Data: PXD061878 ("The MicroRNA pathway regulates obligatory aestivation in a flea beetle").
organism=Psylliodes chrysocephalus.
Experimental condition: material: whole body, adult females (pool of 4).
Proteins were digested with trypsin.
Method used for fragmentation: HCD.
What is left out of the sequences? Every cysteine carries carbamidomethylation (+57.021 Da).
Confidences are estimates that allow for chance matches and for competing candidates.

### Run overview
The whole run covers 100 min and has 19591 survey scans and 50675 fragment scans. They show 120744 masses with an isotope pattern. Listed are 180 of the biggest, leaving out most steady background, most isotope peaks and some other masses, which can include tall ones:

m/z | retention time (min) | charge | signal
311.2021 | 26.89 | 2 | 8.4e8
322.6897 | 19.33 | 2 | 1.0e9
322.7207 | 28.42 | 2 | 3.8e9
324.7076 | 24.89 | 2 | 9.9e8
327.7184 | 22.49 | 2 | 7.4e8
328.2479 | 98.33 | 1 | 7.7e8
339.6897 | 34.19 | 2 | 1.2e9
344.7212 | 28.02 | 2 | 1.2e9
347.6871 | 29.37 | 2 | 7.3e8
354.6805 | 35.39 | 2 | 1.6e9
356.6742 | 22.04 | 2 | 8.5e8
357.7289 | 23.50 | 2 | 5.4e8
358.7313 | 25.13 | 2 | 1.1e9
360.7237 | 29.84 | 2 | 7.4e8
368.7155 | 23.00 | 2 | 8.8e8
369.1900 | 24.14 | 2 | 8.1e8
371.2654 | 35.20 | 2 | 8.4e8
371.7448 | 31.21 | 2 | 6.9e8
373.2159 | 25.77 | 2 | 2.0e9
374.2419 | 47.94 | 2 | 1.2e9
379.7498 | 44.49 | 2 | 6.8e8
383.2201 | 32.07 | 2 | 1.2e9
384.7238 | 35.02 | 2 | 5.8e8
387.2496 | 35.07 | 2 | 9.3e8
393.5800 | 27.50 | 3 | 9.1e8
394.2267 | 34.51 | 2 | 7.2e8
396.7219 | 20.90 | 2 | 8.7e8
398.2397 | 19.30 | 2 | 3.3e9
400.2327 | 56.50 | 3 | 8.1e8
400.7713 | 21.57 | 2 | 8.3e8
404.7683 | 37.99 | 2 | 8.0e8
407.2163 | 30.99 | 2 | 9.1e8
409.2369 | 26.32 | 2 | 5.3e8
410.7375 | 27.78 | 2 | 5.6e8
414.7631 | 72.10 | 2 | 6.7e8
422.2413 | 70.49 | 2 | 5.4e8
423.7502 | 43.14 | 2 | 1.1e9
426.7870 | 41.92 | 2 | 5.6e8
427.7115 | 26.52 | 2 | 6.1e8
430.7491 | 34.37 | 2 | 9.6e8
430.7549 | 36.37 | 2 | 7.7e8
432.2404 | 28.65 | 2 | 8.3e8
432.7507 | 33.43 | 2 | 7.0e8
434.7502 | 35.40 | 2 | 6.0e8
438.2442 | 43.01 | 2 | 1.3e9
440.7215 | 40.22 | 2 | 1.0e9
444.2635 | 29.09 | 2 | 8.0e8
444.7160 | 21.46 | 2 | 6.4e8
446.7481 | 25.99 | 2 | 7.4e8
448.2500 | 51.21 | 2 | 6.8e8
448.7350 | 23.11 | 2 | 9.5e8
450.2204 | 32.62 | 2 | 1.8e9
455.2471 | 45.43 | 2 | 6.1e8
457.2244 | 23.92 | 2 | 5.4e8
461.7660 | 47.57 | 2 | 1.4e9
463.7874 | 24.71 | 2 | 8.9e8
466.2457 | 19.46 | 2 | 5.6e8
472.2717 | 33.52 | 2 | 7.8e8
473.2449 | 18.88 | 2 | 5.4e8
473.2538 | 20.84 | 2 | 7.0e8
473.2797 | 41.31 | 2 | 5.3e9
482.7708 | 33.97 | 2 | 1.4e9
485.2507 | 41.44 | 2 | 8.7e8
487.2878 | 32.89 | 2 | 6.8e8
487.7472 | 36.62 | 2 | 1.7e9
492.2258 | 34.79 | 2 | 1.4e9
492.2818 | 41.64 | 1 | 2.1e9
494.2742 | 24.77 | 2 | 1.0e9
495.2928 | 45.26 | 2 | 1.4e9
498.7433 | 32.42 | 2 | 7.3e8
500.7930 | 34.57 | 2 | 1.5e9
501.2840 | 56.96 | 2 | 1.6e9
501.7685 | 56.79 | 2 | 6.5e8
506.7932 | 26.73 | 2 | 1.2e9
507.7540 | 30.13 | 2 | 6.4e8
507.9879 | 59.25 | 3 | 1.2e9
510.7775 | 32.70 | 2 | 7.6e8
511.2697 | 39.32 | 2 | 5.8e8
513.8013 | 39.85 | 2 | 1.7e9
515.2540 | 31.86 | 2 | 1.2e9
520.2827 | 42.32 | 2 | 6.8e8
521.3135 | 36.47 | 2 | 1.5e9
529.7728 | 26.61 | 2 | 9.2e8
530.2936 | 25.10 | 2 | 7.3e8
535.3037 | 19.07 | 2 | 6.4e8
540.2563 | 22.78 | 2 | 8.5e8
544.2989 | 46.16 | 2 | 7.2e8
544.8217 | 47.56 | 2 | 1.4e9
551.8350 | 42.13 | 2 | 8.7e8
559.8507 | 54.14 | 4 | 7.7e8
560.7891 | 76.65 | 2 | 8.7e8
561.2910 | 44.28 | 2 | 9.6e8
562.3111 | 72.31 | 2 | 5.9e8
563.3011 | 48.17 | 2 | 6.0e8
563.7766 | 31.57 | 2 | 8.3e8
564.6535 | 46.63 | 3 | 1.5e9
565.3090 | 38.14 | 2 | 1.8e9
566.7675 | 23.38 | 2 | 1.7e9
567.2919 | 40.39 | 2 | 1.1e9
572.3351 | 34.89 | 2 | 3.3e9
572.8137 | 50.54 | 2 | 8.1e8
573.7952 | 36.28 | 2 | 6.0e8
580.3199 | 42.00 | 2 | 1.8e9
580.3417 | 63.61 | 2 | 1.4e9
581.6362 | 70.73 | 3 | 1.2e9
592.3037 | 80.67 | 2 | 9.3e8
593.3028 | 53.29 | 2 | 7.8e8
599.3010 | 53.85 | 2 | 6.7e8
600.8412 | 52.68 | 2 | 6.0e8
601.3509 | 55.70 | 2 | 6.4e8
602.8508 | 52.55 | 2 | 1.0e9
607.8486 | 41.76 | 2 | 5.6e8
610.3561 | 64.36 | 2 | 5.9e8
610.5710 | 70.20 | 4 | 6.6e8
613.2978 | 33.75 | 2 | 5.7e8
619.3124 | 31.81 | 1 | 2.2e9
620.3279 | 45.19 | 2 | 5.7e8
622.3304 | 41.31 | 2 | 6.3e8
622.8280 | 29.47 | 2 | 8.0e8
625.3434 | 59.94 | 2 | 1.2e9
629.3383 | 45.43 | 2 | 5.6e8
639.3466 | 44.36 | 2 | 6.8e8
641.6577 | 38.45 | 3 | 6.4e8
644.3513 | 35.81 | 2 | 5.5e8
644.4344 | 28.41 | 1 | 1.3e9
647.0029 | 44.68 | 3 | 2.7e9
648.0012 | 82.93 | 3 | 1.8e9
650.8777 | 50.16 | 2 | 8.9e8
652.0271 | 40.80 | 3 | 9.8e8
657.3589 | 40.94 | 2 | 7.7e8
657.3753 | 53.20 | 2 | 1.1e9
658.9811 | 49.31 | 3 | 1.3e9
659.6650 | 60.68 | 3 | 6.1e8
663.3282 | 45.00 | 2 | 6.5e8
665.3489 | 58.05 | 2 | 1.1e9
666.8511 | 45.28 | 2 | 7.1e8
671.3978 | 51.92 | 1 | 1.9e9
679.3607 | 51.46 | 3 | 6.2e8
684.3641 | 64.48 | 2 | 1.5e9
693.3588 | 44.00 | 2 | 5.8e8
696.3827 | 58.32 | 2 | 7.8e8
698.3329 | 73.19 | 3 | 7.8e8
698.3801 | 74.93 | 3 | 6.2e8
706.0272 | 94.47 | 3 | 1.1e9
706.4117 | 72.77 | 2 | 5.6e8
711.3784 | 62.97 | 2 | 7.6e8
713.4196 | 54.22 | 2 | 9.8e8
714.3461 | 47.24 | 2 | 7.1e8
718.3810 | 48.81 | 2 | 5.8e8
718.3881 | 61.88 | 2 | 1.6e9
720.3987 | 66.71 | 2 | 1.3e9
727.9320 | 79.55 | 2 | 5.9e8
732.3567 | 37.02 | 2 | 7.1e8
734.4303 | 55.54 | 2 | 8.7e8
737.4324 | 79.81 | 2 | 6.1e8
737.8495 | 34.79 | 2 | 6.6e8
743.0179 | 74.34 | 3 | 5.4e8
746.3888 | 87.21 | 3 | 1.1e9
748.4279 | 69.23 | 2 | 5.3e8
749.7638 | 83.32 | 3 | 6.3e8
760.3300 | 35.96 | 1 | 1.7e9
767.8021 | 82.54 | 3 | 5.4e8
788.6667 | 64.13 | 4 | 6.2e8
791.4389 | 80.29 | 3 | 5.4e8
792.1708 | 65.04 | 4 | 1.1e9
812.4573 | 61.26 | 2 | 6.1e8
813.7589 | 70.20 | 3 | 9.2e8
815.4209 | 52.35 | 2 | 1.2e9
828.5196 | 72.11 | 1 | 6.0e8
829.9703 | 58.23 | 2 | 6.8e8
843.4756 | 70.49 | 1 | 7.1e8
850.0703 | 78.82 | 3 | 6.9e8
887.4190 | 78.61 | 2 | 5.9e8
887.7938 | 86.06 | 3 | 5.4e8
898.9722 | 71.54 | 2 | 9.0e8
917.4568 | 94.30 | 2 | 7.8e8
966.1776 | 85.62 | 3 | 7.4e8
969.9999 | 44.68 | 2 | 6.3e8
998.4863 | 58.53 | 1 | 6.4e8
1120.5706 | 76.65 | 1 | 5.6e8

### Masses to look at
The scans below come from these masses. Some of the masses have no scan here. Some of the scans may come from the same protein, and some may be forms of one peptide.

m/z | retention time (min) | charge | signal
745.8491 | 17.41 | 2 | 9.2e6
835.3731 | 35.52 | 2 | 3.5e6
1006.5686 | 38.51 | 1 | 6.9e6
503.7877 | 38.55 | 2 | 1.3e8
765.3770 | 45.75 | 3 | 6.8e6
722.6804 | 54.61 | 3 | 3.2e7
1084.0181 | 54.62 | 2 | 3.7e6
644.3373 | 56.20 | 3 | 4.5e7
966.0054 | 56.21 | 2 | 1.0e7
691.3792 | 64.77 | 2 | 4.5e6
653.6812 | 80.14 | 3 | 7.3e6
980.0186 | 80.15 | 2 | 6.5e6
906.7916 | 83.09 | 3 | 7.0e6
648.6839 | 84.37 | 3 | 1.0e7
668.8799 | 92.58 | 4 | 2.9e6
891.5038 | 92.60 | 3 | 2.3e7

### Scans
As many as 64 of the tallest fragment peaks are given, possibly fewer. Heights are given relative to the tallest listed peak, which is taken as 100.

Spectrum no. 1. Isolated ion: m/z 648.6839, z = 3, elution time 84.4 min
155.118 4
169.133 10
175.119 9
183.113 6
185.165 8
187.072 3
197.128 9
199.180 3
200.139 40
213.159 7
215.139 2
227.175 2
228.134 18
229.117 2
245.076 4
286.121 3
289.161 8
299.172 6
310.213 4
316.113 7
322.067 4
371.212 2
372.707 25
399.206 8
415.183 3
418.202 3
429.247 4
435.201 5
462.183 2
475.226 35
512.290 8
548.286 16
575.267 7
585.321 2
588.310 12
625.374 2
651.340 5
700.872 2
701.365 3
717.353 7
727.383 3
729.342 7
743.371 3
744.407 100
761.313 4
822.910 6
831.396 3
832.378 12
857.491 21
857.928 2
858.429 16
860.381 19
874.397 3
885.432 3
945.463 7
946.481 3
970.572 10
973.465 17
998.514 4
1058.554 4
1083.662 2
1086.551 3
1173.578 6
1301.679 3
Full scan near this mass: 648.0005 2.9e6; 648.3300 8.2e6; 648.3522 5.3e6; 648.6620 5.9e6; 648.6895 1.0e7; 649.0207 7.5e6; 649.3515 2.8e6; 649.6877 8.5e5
Peak labels: y(1) +R (175.119), y(3) +ME (435.201), y(4) +I (548.286), y(6) +PV (744.407), y(6)^2 (372.707), y(7) +L (857.491), y(7)^2 (429.247), y(8) +I (970.572), y(9) +L (1083.662), b(2) +IV (213.159), b(5) +MCA (575.267), b(7) +PG (729.342), b(8) +M (860.381), b(9) +L (973.465), b(10) +I (1086.551), y(6)-NH3 (727.383), a(2) (185.165), a(10) (1058.554), int PV-CO (169.133), int PV (197.128), int LI-CO (199.180), int LI (227.175), int PGM (286.121), int LPV (310.213), int PGML (399.206), int VMCA (462.183), int PGMLI (512.290), int PGMLIL (625.374)
Peptide: IVMCAPGMLILPVIMER via the M+1 peak
Estimated confidence: 99%
Source protein: Sidoreflexin (PSYICH_LOCUS7714, A0A9P0CYQ5)

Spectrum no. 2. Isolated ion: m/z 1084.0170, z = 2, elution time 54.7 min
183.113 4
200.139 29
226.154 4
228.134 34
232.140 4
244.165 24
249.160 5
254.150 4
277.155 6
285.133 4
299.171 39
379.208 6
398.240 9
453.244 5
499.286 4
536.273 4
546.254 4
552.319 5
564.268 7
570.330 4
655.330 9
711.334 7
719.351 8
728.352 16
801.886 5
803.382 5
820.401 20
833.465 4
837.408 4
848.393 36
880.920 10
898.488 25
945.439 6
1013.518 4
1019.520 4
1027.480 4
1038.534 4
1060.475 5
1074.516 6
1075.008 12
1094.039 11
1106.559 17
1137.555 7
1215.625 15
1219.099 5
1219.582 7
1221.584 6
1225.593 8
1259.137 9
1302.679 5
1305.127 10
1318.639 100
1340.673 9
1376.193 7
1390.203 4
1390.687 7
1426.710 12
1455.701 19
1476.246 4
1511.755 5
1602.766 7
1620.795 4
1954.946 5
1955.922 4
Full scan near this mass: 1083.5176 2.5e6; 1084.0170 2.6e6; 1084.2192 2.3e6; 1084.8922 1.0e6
Peak labels: y(2) +GR (232.140), y(3) +F (379.208), y(7) (833.465), y(9) +GE (1019.520), y(10) +S (1106.559), y(11) +D (1221.584), y(12) +P (1318.639), y(13) +H (1455.701), y(13)^2 (728.352), y(14) +F (1602.766), y(14)^2 (801.886), y(15)^2 +A (837.408), y(16)^2 +S (880.920), b(2) +LY (277.155), b(5) +ESA (564.268), b(6) +F (711.334), b(7) +H (848.393), b(8) +P (945.439), b(9) +D (1060.475), y(13)-H2O^2 (719.351), b(5)-H2O (546.254), a(2) (249.160), a(5) (536.273), a(7) (820.401), precursor-H2O^2 (1074.516), precursor-NH3^2 (1075.008), int FH (285.133)
Peptide: LYESAFHPDSGELQNVFGR via the M+1 peak
Estimated confidence: 99%
Source protein: Sidoreflexin (PSYICH_LOCUS7714, A0A9P0CYQ5)

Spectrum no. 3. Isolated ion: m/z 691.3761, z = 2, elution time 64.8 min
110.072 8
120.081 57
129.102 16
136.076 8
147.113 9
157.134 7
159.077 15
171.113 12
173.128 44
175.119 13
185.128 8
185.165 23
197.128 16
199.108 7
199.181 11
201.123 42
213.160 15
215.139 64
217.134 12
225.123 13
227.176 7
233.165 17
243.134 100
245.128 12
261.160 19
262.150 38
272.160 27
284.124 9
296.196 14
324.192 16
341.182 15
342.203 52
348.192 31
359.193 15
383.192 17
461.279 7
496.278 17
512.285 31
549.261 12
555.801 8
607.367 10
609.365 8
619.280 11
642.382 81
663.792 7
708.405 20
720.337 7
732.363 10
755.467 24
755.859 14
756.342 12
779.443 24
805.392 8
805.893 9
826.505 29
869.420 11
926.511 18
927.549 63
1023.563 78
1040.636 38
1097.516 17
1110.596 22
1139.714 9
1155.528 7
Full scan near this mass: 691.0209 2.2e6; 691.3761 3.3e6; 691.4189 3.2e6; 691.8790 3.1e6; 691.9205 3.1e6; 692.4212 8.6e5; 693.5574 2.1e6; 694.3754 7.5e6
Peak labels: y(1) +R (175.119), y(6) (708.405), y(7) +A (779.443), y(8) +F (926.511), y(9) +P (1023.563), y(9)^2 (512.285), y(10) +S (1110.596), y(10)^2 (555.801), b(2) +TG (159.077), b(3) +L (272.160), b(4) +S (359.193), b(4)-H2O (341.182), imm(F) (120.081)
Peptide: TGLSPFATALTFR
Estimated confidence: 99%
Source protein: FYVE-type domain-containing protein (PSYICH_LOCUS1145, A0A9P0CHZ5)
Probable co-eluting peptide: ELVITALPGEVIK (2+), giving y(1) (147.113), b(2) (243.134), b(3) (342.203), y(6) (642.382), y(7) (755.467), y(8) (826.505), y(9) (927.549), y(10) (1040.636)

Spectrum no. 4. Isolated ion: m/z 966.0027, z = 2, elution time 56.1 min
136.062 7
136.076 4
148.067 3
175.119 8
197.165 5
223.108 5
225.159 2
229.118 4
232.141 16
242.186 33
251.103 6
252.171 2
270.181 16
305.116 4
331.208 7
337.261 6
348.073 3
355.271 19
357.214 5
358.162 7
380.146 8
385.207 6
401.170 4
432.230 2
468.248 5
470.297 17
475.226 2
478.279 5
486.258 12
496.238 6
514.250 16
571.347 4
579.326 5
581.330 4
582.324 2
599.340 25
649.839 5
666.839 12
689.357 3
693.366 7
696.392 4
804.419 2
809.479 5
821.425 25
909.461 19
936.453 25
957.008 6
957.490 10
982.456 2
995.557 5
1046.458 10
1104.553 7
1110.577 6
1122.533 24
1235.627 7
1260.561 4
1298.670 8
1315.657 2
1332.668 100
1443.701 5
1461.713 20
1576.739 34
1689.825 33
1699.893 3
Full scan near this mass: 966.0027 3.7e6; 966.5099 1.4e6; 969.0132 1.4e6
Peak labels: y(1) +R (175.119), y(2) +G (232.141), y(3) +V (331.208), y(4) +F (478.279), y(5) +T (579.326), y(6) +N (693.366), y(7) +Q (821.425), y(8) +D (936.453), y(9) +W (1122.533), y(10) +L (1235.627), y(11) +P (1332.668), y(11)^2 (666.839), y(12) +E (1461.713), y(13) +D (1576.739), y(14) +I (1689.825), y(15)^2 +K (909.461), b(2) +IK (242.186), b(3) +I (355.271), b(4) +D (470.297), b(5) +E (599.340), b(6) +P (696.392), b(7) +L (809.479), b(8) +W (995.557), b(9) +D (1110.577), y(12)-H2O (1443.701), b(2)-NH3 (225.159), b(3)-H2O (337.261), b(5)-H2O (581.330), a(5) (571.347), precursor-H2O^2 (957.008), precursor-NH3^2 (957.490), int ID (229.118), int KID (357.214), int IDE (358.162), int KIDE (486.258)
Peptide: IKIDEPLWDQNTFVGR
Estimated confidence: 99%
Source protein: Sidoreflexin (PSYICH_LOCUS7714, A0A9P0CYQ5)

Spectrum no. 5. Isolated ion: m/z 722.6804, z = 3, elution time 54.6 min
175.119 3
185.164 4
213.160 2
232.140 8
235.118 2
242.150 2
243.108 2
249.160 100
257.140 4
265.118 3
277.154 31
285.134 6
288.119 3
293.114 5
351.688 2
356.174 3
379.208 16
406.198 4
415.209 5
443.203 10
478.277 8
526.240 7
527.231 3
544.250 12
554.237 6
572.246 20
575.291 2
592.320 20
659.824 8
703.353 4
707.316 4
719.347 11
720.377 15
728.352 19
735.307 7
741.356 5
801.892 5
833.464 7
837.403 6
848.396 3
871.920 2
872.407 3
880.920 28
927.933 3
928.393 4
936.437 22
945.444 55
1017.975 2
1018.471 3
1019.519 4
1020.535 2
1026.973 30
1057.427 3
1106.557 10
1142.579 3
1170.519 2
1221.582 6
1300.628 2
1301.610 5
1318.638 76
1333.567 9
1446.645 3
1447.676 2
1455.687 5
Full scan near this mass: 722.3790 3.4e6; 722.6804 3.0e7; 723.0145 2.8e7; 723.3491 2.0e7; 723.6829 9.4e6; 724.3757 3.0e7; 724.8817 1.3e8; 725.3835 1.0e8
Peak labels: y(1) +R (175.119), y(2) +G (232.140), y(3) +F (379.208), y(4) +V (478.277), y(5) +N (592.320), y(6) +Q (720.377), y(7) +L (833.464), y(9) +GE (1019.519), y(10) +S (1106.557), y(11) +D (1221.582), y(12) +P (1318.638), y(12)^2 (659.824), y(13) +H (1455.687), y(13)^2 (728.352), y(14)^2 +F (801.892), y(15)^2 +A (837.403), y(16)^2 +S (880.920), y(18)^2 +YE (1026.973), b(2) +LY (277.154), b(3) +E (406.198), b(7) (848.396), b(8) +P (945.444), b(12) (1333.567), b(13) +L (1446.645), y(5)-NH3 (575.291), y(6)-NH3 (703.353), y(12)-H2O (1300.628), y(12)-NH3 (1301.610), y(13)-H2O^2 (719.347), y(16)-H2O^2 (871.920), y(16)-NH3^2 (872.407), y(17)-H2O^2 (936.437), y(18)-H2O^2 (1017.975), a(2) (249.160), int HP (235.118), int LQ (242.150), int QN (243.108), int FH-CO (257.140), int YE-CO (265.118), int FH (285.134), int ESA (288.119), int YE (293.114), int AFH (356.174), int SAFH (443.203), y(18)-H2O^2 iso1 (1018.471)
Peptide: LYESAFHPDSGELQNVFGR
Estimated confidence: 99%
Source protein: Sidoreflexin (PSYICH_LOCUS7714, A0A9P0CYQ5)

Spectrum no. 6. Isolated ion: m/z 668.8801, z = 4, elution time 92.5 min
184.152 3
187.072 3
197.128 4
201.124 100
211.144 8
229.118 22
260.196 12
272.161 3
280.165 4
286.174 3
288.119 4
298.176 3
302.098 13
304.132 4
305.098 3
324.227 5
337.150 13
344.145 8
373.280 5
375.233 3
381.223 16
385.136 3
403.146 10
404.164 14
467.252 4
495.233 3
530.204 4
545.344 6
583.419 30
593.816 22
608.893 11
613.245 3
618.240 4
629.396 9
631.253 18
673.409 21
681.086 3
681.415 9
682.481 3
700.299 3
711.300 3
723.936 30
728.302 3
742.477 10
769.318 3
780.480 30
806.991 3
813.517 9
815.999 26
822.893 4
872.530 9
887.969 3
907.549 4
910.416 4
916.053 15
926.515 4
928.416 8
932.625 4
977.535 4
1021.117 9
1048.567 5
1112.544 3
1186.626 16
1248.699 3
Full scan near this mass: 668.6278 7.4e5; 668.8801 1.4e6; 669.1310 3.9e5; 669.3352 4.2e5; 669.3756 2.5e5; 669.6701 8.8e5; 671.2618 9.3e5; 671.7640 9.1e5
Peak labels: y(2) +IK (260.196), y(3) +L (373.280), y(5) +PI (583.419), y(6) +V (682.481), y(8) +HL (932.625), y(11)^2 +GLN (608.893), y(12)^2 +E (673.409), y(13)^2 +T (723.936), y(14)^2 +L (780.480), y(15)^2 +A (815.999), y(16)^2 +L (872.530), y(17)^2 +S (916.053), y(19)^2 +PI (1021.117), y(19)^3 (681.086), b(2) +DI (229.118), b(3) +D (344.145), b(5) +GE (530.204), b(6) +T (631.253), b(7) +P (728.302), b(9) +IS (928.416), b(11) +LA (1112.544), y(15)-H2O^2 (806.991), y(17)-NH3^2 (907.549), b(6)-H2O (613.245), b(9)-H2O (910.416), a(2) (201.124), int GE (187.072), int VP (197.128), int PI (211.144), int SLA (272.161), int PIS-H2O (280.165), int ALT (286.174), int GET (288.119), int PIS (298.176), int DGE (302.098), int PIL (324.227), int DGET (403.146), y(19)^3 iso1 (681.415)
Peptide: DIDGETPISLALTEGLNHLVPILIK via the M+1 peak
Estimated confidence: 99%
Source protein: FYVE-type domain-containing protein (PSYICH_LOCUS1145, A0A9P0CHZ5)

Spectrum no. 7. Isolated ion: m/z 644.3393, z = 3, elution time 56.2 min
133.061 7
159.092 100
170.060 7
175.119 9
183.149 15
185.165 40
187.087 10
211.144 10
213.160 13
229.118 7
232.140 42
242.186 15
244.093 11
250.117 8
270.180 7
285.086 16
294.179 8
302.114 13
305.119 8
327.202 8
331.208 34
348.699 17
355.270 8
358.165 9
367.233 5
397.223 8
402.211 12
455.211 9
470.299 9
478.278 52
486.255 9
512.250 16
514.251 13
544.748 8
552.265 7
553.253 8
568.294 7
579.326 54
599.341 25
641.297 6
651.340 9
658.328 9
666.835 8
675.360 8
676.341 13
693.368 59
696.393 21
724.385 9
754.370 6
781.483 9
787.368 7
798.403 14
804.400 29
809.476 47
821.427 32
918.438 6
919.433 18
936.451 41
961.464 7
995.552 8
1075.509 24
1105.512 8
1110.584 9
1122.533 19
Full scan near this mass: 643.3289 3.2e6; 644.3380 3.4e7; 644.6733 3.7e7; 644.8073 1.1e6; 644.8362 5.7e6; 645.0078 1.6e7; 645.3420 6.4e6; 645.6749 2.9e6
Same neutral mass as scan 4, in a different charge state and at about the same time. The peaks in common include that scan's y(3), y(4), y(5), y(6), y(7), y(8), y(9) and y(11)^2.
Peak labels: y(1) +R (175.119), y(2) +G (232.140), y(3) +V (331.208), y(4) +F (478.278), y(5) +T (579.326), y(6) +N (693.368), y(7) +Q (821.427), y(8) +D (936.451), y(9) +W (1122.533), y(11)^2 +PL (666.835), b(2) +IK (242.186), b(3) +I (355.270), b(4) +D (470.299), b(5) +E (599.341), b(6) +P (696.393), b(6)^2 (348.699), b(7) +L (809.476), b(8) +W (995.552), b(9) +D (1110.584), y(6)-H2O (675.360), y(6)-NH3 (676.341), y(7)-NH3 (804.400), y(7)-H2O^2 (402.211), y(8)-H2O (918.438), y(8)-NH3 (919.433), y(9)-NH3 (1105.512), y(9)-NH3^2 (553.253), y(11)-NH3^2 (658.328), a(7) (781.483), int PL-CO (183.149), int PL (211.144), int ID (229.118), int DQ (244.093), int WD (302.114), int PLW (397.223), int IDEP (455.211), int KIDE (486.255), int PLWD (512.250), imm(W) (159.092)
Peptide: IKIDEPLWDQNTFVGR
Estimated confidence: 99%
Source protein: Sidoreflexin (PSYICH_LOCUS7714, A0A9P0CYQ5)
Probable co-eluting peptide: LVNYFVEEFK (2+), giving b(2) (213.160), y(2) (294.179), b(3) (327.202), y(4) (552.265), y(6) (798.403), y(7) (961.464), y(8) (1075.509)

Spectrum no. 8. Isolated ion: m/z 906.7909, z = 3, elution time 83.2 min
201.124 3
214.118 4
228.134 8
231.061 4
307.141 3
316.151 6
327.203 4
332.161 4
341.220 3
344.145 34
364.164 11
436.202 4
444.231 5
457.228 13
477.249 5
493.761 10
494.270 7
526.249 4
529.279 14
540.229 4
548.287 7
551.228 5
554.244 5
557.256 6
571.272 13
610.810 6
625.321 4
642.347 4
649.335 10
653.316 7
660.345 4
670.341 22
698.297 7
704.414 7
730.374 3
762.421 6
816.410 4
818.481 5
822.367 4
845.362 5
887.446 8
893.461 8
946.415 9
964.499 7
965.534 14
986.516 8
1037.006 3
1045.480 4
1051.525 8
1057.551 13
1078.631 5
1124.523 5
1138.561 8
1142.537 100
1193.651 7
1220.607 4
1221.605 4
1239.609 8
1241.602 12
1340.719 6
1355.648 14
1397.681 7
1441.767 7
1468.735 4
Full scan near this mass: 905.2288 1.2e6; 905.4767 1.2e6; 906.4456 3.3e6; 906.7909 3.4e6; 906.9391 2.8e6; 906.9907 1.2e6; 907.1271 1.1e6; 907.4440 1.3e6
Peak labels: y(2) +CK (307.141), y(3) +G (364.164), y(4) +L (477.249), y(5) +A (548.287), y(6) +T (649.335), y(7) +I (762.421), y(8) +M (893.461), y(9) +A (964.499), y(10) +S (1051.525), y(11) +S (1138.561), y(12) +T (1239.609), y(14) +SA (1397.681), b(8) (816.410), b(9) +A (887.446), b(10) +V (986.516), b(11) +A (1057.551), b(12) +Y (1220.607), y(12)-H2O (1221.605), b(6)-H2O (557.256)
Peptide: SPTSTTQLAVAYVSATSSAMITALGCK via the M+2 peak
Estimated confidence: 98%
Source protein: Sidoreflexin (PSYICH_LOCUS7714, A0A9P0CYQ5)

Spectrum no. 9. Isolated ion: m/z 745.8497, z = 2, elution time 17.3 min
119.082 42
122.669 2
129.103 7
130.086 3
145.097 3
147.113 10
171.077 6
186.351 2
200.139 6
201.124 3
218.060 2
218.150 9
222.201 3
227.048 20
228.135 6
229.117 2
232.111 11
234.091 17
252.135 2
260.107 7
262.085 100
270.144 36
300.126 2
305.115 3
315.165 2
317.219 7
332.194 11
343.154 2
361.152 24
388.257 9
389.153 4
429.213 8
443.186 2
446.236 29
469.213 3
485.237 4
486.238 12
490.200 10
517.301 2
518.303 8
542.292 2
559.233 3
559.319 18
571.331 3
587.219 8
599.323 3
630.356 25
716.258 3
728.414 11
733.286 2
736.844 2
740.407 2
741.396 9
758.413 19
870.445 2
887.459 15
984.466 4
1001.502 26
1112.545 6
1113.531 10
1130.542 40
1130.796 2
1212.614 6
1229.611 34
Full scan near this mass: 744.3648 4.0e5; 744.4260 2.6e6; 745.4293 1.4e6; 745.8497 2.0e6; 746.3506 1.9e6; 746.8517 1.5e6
Peak labels: y(1) +K (147.113), y(2) +A (218.150), y(3) +N (332.194), y(4) +N (446.236), y(5) +L (559.319), y(6) +A (630.356), y(7) +Q (758.413), y(8) +E (887.459), y(9) +N (1001.502), y(10) +E (1130.542), y(11) +V (1229.611), b(2) +TC (262.085), b(3) +V (361.152), b(4) +E (490.200), b(6) +NE (733.286), y(1)-H2O (129.103), y(1)-NH3 (130.086), y(2)-H2O (200.139), y(2)-NH3 (201.124), y(3)-NH3 (315.165), y(4)-NH3 (429.213), y(5)-NH3 (542.292), y(7)-NH3 (741.396), y(9)-NH3 (984.466), b(5)-NH3 (587.219), b(6)-NH3 (716.258), a(2) (234.091), precursor-H2O^2 (736.844), int LN (228.135), int VE (229.117), int CV-CO (232.111), int CV (260.107), int NEQA (443.186)
Peptide: TCVENEQALNNAK
Estimated confidence: 99%
Source protein: Sidoreflexin (PSYICH_LOCUS7714, A0A9P0CYQ5)

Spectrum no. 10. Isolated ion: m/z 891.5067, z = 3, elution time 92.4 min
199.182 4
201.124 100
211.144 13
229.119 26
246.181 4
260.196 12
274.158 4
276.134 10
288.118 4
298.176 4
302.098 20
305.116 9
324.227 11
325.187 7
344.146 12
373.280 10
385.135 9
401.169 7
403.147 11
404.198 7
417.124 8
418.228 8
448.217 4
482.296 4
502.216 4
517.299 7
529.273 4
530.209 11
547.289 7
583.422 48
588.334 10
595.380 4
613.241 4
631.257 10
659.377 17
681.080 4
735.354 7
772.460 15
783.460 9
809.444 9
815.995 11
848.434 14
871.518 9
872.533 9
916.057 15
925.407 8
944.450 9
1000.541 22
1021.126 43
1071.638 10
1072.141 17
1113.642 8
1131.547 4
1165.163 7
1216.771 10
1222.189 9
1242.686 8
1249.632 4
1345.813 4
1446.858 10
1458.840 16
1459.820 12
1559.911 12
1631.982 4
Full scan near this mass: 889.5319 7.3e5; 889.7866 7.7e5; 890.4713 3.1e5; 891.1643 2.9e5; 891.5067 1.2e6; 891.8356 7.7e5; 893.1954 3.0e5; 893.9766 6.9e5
Peak labels: y(2) +IK (260.196), y(3) +L (373.280), y(5) +PI (583.422), y(11) (1216.771), y(12) +E (1345.813), y(13) +T (1446.858), y(15)^2 +AL (815.995), y(16)^2 +L (872.533), y(17)^2 +S (916.057), y(19)^2 +PI (1021.126), y(20)^2 +T (1071.638), y(23)^2 +DGE (1222.189), b(2) +DI (229.119), b(3) +D (344.146), b(4) +G (401.169), b(5) +E (530.209), b(6) +T (631.257), b(6)-H2O (613.241), a(2) (201.124), a(5) (502.216), int PI (211.144), int GET (288.118), int PIS (298.176), int DGE (302.098), int PIL (324.227), int DGET (403.147), int PISLA (482.296), int PISLAL (595.380), y(20)^2 iso1 (1072.141)
Peptide: DIDGETPISLALTEGLNHLVPILIK via the M+1 peak
Estimated confidence: 99%
Source protein: FYVE-type domain-containing protein (PSYICH_LOCUS1145, A0A9P0CHZ5)

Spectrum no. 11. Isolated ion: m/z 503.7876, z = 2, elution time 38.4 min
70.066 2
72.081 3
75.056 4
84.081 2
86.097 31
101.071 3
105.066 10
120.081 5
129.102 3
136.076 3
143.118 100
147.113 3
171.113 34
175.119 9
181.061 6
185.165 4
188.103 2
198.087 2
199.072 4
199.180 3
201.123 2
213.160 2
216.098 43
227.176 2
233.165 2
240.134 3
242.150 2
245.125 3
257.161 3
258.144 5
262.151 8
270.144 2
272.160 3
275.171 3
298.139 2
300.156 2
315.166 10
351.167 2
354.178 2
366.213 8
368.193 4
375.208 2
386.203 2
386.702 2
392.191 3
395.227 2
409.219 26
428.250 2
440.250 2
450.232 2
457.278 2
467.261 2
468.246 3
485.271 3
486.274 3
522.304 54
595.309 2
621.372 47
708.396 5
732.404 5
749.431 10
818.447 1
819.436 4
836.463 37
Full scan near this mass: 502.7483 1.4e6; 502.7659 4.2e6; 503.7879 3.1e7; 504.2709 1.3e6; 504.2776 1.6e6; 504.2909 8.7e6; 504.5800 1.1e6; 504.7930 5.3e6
Peak labels: y(1) +R (175.119), y(2) +S (262.151), y(3) +F (409.219), y(4) +I (522.304), y(5) +V (621.372), y(6) +Q (749.431), y(7) +S (836.463), b(2) +GI (171.113), b(3) +S (258.144), b(4) +Q (386.203), b(5) +V (485.271), y(2)-NH3 (245.125), y(3)-NH3 (392.191), y(6)-NH3 (732.404), y(6)-H2O^2 (366.213), y(7)-H2O (818.447), y(7)-NH3 (819.436), b(3)-H2O (240.134), b(4)-H2O (368.193), b(5)-H2O (467.261), b(5)-NH3 (468.246), a(2) (143.118), a(5) (457.278), int VI-CO (185.165), int SQ-CO (188.103), int SQ-H2O (198.087), int IS (201.123), int VI (213.160), int SQ (216.098), int SQV (315.166), int ISQV (428.250), imm(V) (72.081), imm(L/I) (86.097), imm(Q) (101.071), imm(F) (120.081)
Peptide: GISQVIFSR
Estimated confidence: 99%
Source protein: Sidoreflexin (PSYICH_LOCUS7714, A0A9P0CYQ5)

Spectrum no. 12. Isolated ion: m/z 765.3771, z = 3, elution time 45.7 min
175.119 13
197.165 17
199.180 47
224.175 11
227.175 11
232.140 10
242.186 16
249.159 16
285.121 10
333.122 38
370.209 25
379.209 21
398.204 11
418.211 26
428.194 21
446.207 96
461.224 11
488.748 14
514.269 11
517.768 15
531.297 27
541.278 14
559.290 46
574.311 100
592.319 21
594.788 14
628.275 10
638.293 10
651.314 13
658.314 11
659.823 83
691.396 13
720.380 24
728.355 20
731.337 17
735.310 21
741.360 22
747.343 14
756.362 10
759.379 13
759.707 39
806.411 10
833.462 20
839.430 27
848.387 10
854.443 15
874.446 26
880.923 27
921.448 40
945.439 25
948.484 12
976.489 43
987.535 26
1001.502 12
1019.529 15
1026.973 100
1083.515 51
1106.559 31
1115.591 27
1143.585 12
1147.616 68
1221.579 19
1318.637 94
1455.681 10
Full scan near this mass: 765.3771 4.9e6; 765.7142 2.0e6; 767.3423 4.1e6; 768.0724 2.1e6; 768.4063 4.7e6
Compared with scan 5, this peptide measures about 128.09 Da heavier. The peaks in common include that scan's y(9), y(10), y(11), y(12), y(12)^2, y(13)^2, y(16)^2 and y(18)^2. Shifted by that mass: scan 5's b(7) to 976.489 (b(8) here).
Peak labels: y(1) +R (175.119), y(2) +G (232.140), y(3) +F (379.209), y(5) +NV (592.319), y(6) +Q (720.380), y(7) +L (833.462), y(9) +GE (1019.529), y(10) +S (1106.559), y(11) +D (1221.579), y(12) +P (1318.637), y(12)^2 (659.823), y(13)^2 +H (728.355), y(16)^2 +SAF (880.923), y(17)^2 +E (945.439), y(18)^2 +Y (1026.973), y(19)^2 +L (1083.515), b(2) +KL (242.186), b(7) (839.430), b(8) +H (976.489), b(8)^2 (488.748), b(10)^2 +PD (594.788), b(13)^2 +SGE (731.337), y(12)-NH3^2 (651.314), b(2)-H2O (224.175), precursor-H2O^3 (759.379), precursor-NH3^3 (759.707), int NVFG (418.211)
Peptide: KLYESAFHPDSGELQNVFGR
Estimated confidence: 99%
Source protein: Sidoreflexin (PSYICH_LOCUS7714, A0A9P0CYQ5)

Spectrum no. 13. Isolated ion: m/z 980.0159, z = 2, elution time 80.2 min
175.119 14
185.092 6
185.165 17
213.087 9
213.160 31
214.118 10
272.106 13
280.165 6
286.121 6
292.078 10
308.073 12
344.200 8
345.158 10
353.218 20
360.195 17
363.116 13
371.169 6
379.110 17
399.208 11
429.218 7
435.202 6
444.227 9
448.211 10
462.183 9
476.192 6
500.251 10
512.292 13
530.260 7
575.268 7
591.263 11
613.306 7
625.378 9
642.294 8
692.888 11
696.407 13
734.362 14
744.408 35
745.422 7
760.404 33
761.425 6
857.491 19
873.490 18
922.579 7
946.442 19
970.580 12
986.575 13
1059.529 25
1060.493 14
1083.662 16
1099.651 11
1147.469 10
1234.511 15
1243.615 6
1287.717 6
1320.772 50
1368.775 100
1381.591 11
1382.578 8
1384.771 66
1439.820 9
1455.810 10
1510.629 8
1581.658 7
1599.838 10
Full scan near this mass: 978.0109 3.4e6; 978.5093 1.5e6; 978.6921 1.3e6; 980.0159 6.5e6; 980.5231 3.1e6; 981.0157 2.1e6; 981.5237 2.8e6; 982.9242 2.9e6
Peak labels: y(1) +R (175.119), y(3) +ME (435.202), y(6) +PVI (744.408), y(7) +L (857.491), y(8) +I (970.580), y(9) +L (1083.662), y(11) +GM(ox) (1287.717), y(12) +P (1384.771), y(12)^2 (692.888), y(13) +A (1455.810), b(2) +IV (213.160), b(3) +M (344.200), b(5) +CA (575.268), y(12)-CH4SO (1320.772), a(2) (185.165), int MCA (363.116), int VMCA (462.183)
Peptide: IVMCAPGM(ox)LILPVIMER
Estimated confidence: 95%
Source protein: Sidoreflexin (PSYICH_LOCUS7714, A0A9P0CYQ5)

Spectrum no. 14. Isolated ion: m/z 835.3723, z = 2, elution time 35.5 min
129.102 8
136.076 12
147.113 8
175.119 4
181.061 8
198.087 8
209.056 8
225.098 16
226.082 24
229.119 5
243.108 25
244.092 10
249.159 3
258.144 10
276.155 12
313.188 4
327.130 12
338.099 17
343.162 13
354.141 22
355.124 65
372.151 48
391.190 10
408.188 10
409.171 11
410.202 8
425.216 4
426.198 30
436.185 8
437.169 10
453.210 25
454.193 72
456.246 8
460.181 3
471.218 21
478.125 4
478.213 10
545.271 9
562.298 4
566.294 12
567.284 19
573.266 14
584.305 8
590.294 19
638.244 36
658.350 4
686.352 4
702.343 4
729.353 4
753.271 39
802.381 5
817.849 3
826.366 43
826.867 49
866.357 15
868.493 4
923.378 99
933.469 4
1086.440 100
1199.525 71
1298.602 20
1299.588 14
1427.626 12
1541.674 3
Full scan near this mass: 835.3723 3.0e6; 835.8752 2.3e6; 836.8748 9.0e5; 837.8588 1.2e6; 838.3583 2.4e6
Peak labels: y(1) +K (147.113), y(2) +E (276.155), y(4) +SD (478.213), y(5) +C (638.244), y(6) +D (753.271), y(7) +I (866.357), y(8) +G (923.378), y(9) +Y (1086.440), y(10) +L (1199.525), y(11) +V (1298.602), y(12) +E (1427.626), y(13) +N (1541.674), b(2) +QN (243.108), b(3) +E (372.151), b(4) +V (471.218), b(5) +L (584.305), y(1)-H2O (129.102), y(2)-H2O (258.144), b(2)-H2O (225.098), b(2)-NH3 (226.082), b(3)-H2O (354.141), b(3)-NH3 (355.124), b(4)-H2O (453.210), b(4)-NH3 (454.193), b(5)-H2O (566.294), b(5)-NH3 (567.284), b(6)-H2O (729.353), precursor-H2O^2 (826.366), precursor-NH3^2 (826.867), int EV (229.119), int NE (244.092), int NEV (343.162), int NEVL (456.246), int DCSD (478.125), imm(Y) (136.076)
Peptide: QNEVLYGIDCSDEK
Estimated confidence: 99%
Source protein: Sidoreflexin (PSYICH_LOCUS7714, A0A9P0CYQ5)

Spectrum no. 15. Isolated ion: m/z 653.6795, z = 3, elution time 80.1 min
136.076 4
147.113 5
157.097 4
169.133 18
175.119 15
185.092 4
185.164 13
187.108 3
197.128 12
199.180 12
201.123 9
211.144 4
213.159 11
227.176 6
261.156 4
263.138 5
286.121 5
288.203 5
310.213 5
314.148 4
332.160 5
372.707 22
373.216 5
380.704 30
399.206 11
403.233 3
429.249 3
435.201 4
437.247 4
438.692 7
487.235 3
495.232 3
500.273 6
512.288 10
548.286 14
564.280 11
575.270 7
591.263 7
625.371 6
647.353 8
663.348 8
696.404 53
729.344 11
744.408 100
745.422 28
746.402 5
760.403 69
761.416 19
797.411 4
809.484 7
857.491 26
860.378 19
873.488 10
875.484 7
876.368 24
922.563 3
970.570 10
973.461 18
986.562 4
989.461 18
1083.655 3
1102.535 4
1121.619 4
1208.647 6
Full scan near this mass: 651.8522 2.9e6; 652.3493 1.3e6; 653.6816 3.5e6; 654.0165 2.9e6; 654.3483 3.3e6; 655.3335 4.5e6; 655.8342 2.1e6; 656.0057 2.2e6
The same neutral mass as scan 13, in a different charge state and at about the same time. The peaks in common include scan 13's b(2), b(5), y(1), y(3), y(6), y(7), y(8) and y(9).
Peak labels: y(1) +R (175.119), y(3) +ME (435.201), y(4) +I (548.286), y(5) +V (647.353), y(6) +P (744.408), y(6)^2 (372.707), y(7) +L (857.491), y(7)^2 (429.249), y(8) +I (970.570), y(9) +L (1083.655), b(2) +IV (213.159), b(5) +MCA (575.270), b(7) +PG (729.344), b(8) +M(ox) (876.368), b(9) +L (989.461), b(10) +I (1102.535), a(2) (185.164), int LPV (310.213)
Peptide: IVMCAPGM(ox)LILPVIMER
Estimated confidence: 85%
Alternatives: IVM(ox)CAPGMLILPVIMER (10%)
Localization is not certain.
Source protein: Sidoreflexin (PSYICH_LOCUS7714, A0A9P0CYQ5)

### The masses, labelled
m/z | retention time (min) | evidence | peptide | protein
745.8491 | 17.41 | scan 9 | TCVENEQALNNAK | Sidoreflexin (A0A9P0CYQ5)
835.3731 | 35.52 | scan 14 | QNEVLYGIDCSDEK | Sidoreflexin (A0A9P0CYQ5)
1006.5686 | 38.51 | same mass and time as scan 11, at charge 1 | GISQVIFSR | Sidoreflexin (A0A9P0CYQ5)
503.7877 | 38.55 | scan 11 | GISQVIFSR | Sidoreflexin (A0A9P0CYQ5)
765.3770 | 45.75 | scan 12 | KLYESAFHPDSGELQNVFGR | Sidoreflexin (A0A9P0CYQ5)
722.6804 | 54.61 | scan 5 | LYESAFHPDSGELQNVFGR | Sidoreflexin (A0A9P0CYQ5)
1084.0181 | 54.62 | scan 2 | LYESAFHPDSGELQNVFGR via the M+1 peak | Sidoreflexin (A0A9P0CYQ5)
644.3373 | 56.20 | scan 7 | IKIDEPLWDQNTFVGR | Sidoreflexin (A0A9P0CYQ5)
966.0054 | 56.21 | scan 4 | IKIDEPLWDQNTFVGR | Sidoreflexin (A0A9P0CYQ5)
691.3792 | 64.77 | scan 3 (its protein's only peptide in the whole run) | TGLSPFATALTFR | FYVE-type domain-containing protein (A0A9P0CHZ5) (rests on one peptide)
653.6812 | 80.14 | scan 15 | IVMCAPGM(ox)LILPVIMER (site uncertain) | Sidoreflexin (A0A9P0CYQ5)
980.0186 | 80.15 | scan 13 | IVMCAPGM(ox)LILPVIMER | Sidoreflexin (A0A9P0CYQ5)
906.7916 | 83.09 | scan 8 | SPTSTTQLAVAYVSATSSAMITALGCK via the M+2 peak | Sidoreflexin (A0A9P0CYQ5)
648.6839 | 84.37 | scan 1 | IVMCAPGMLILPVIMER via the M+1 peak | Sidoreflexin (A0A9P0CYQ5)
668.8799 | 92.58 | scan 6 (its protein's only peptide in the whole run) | DIDGETPISLALTEGLNHLVPILIK via the M+1 peak | FYVE-type domain-containing protein (A0A9P0CHZ5) (rests on one peptide)
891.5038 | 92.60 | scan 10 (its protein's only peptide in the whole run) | DIDGETPISLALTEGLNHLVPILIK via the M+1 peak | FYVE-type domain-containing protein (A0A9P0CHZ5) (rests on one peptide)

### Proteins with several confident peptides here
- Scans 1, 2, 4, 5, 7, 8, 9, 11, 12, 13, 14 and 15: 8 peptides of Sidoreflexin (PSYICH_LOCUS7714, A0A9P0CYQ5). These scans cover residues 5-20, 32-44, 69-88, 136-162, 195-208 and 222-247 of its 324 residues.
- Scans 3, 6 and 10: 2 peptides of FYVE-type domain-containing protein (PSYICH_LOCUS1145, A0A9P0CHZ5). These scans cover residues 22-46 and 272-284 of its 604 residues.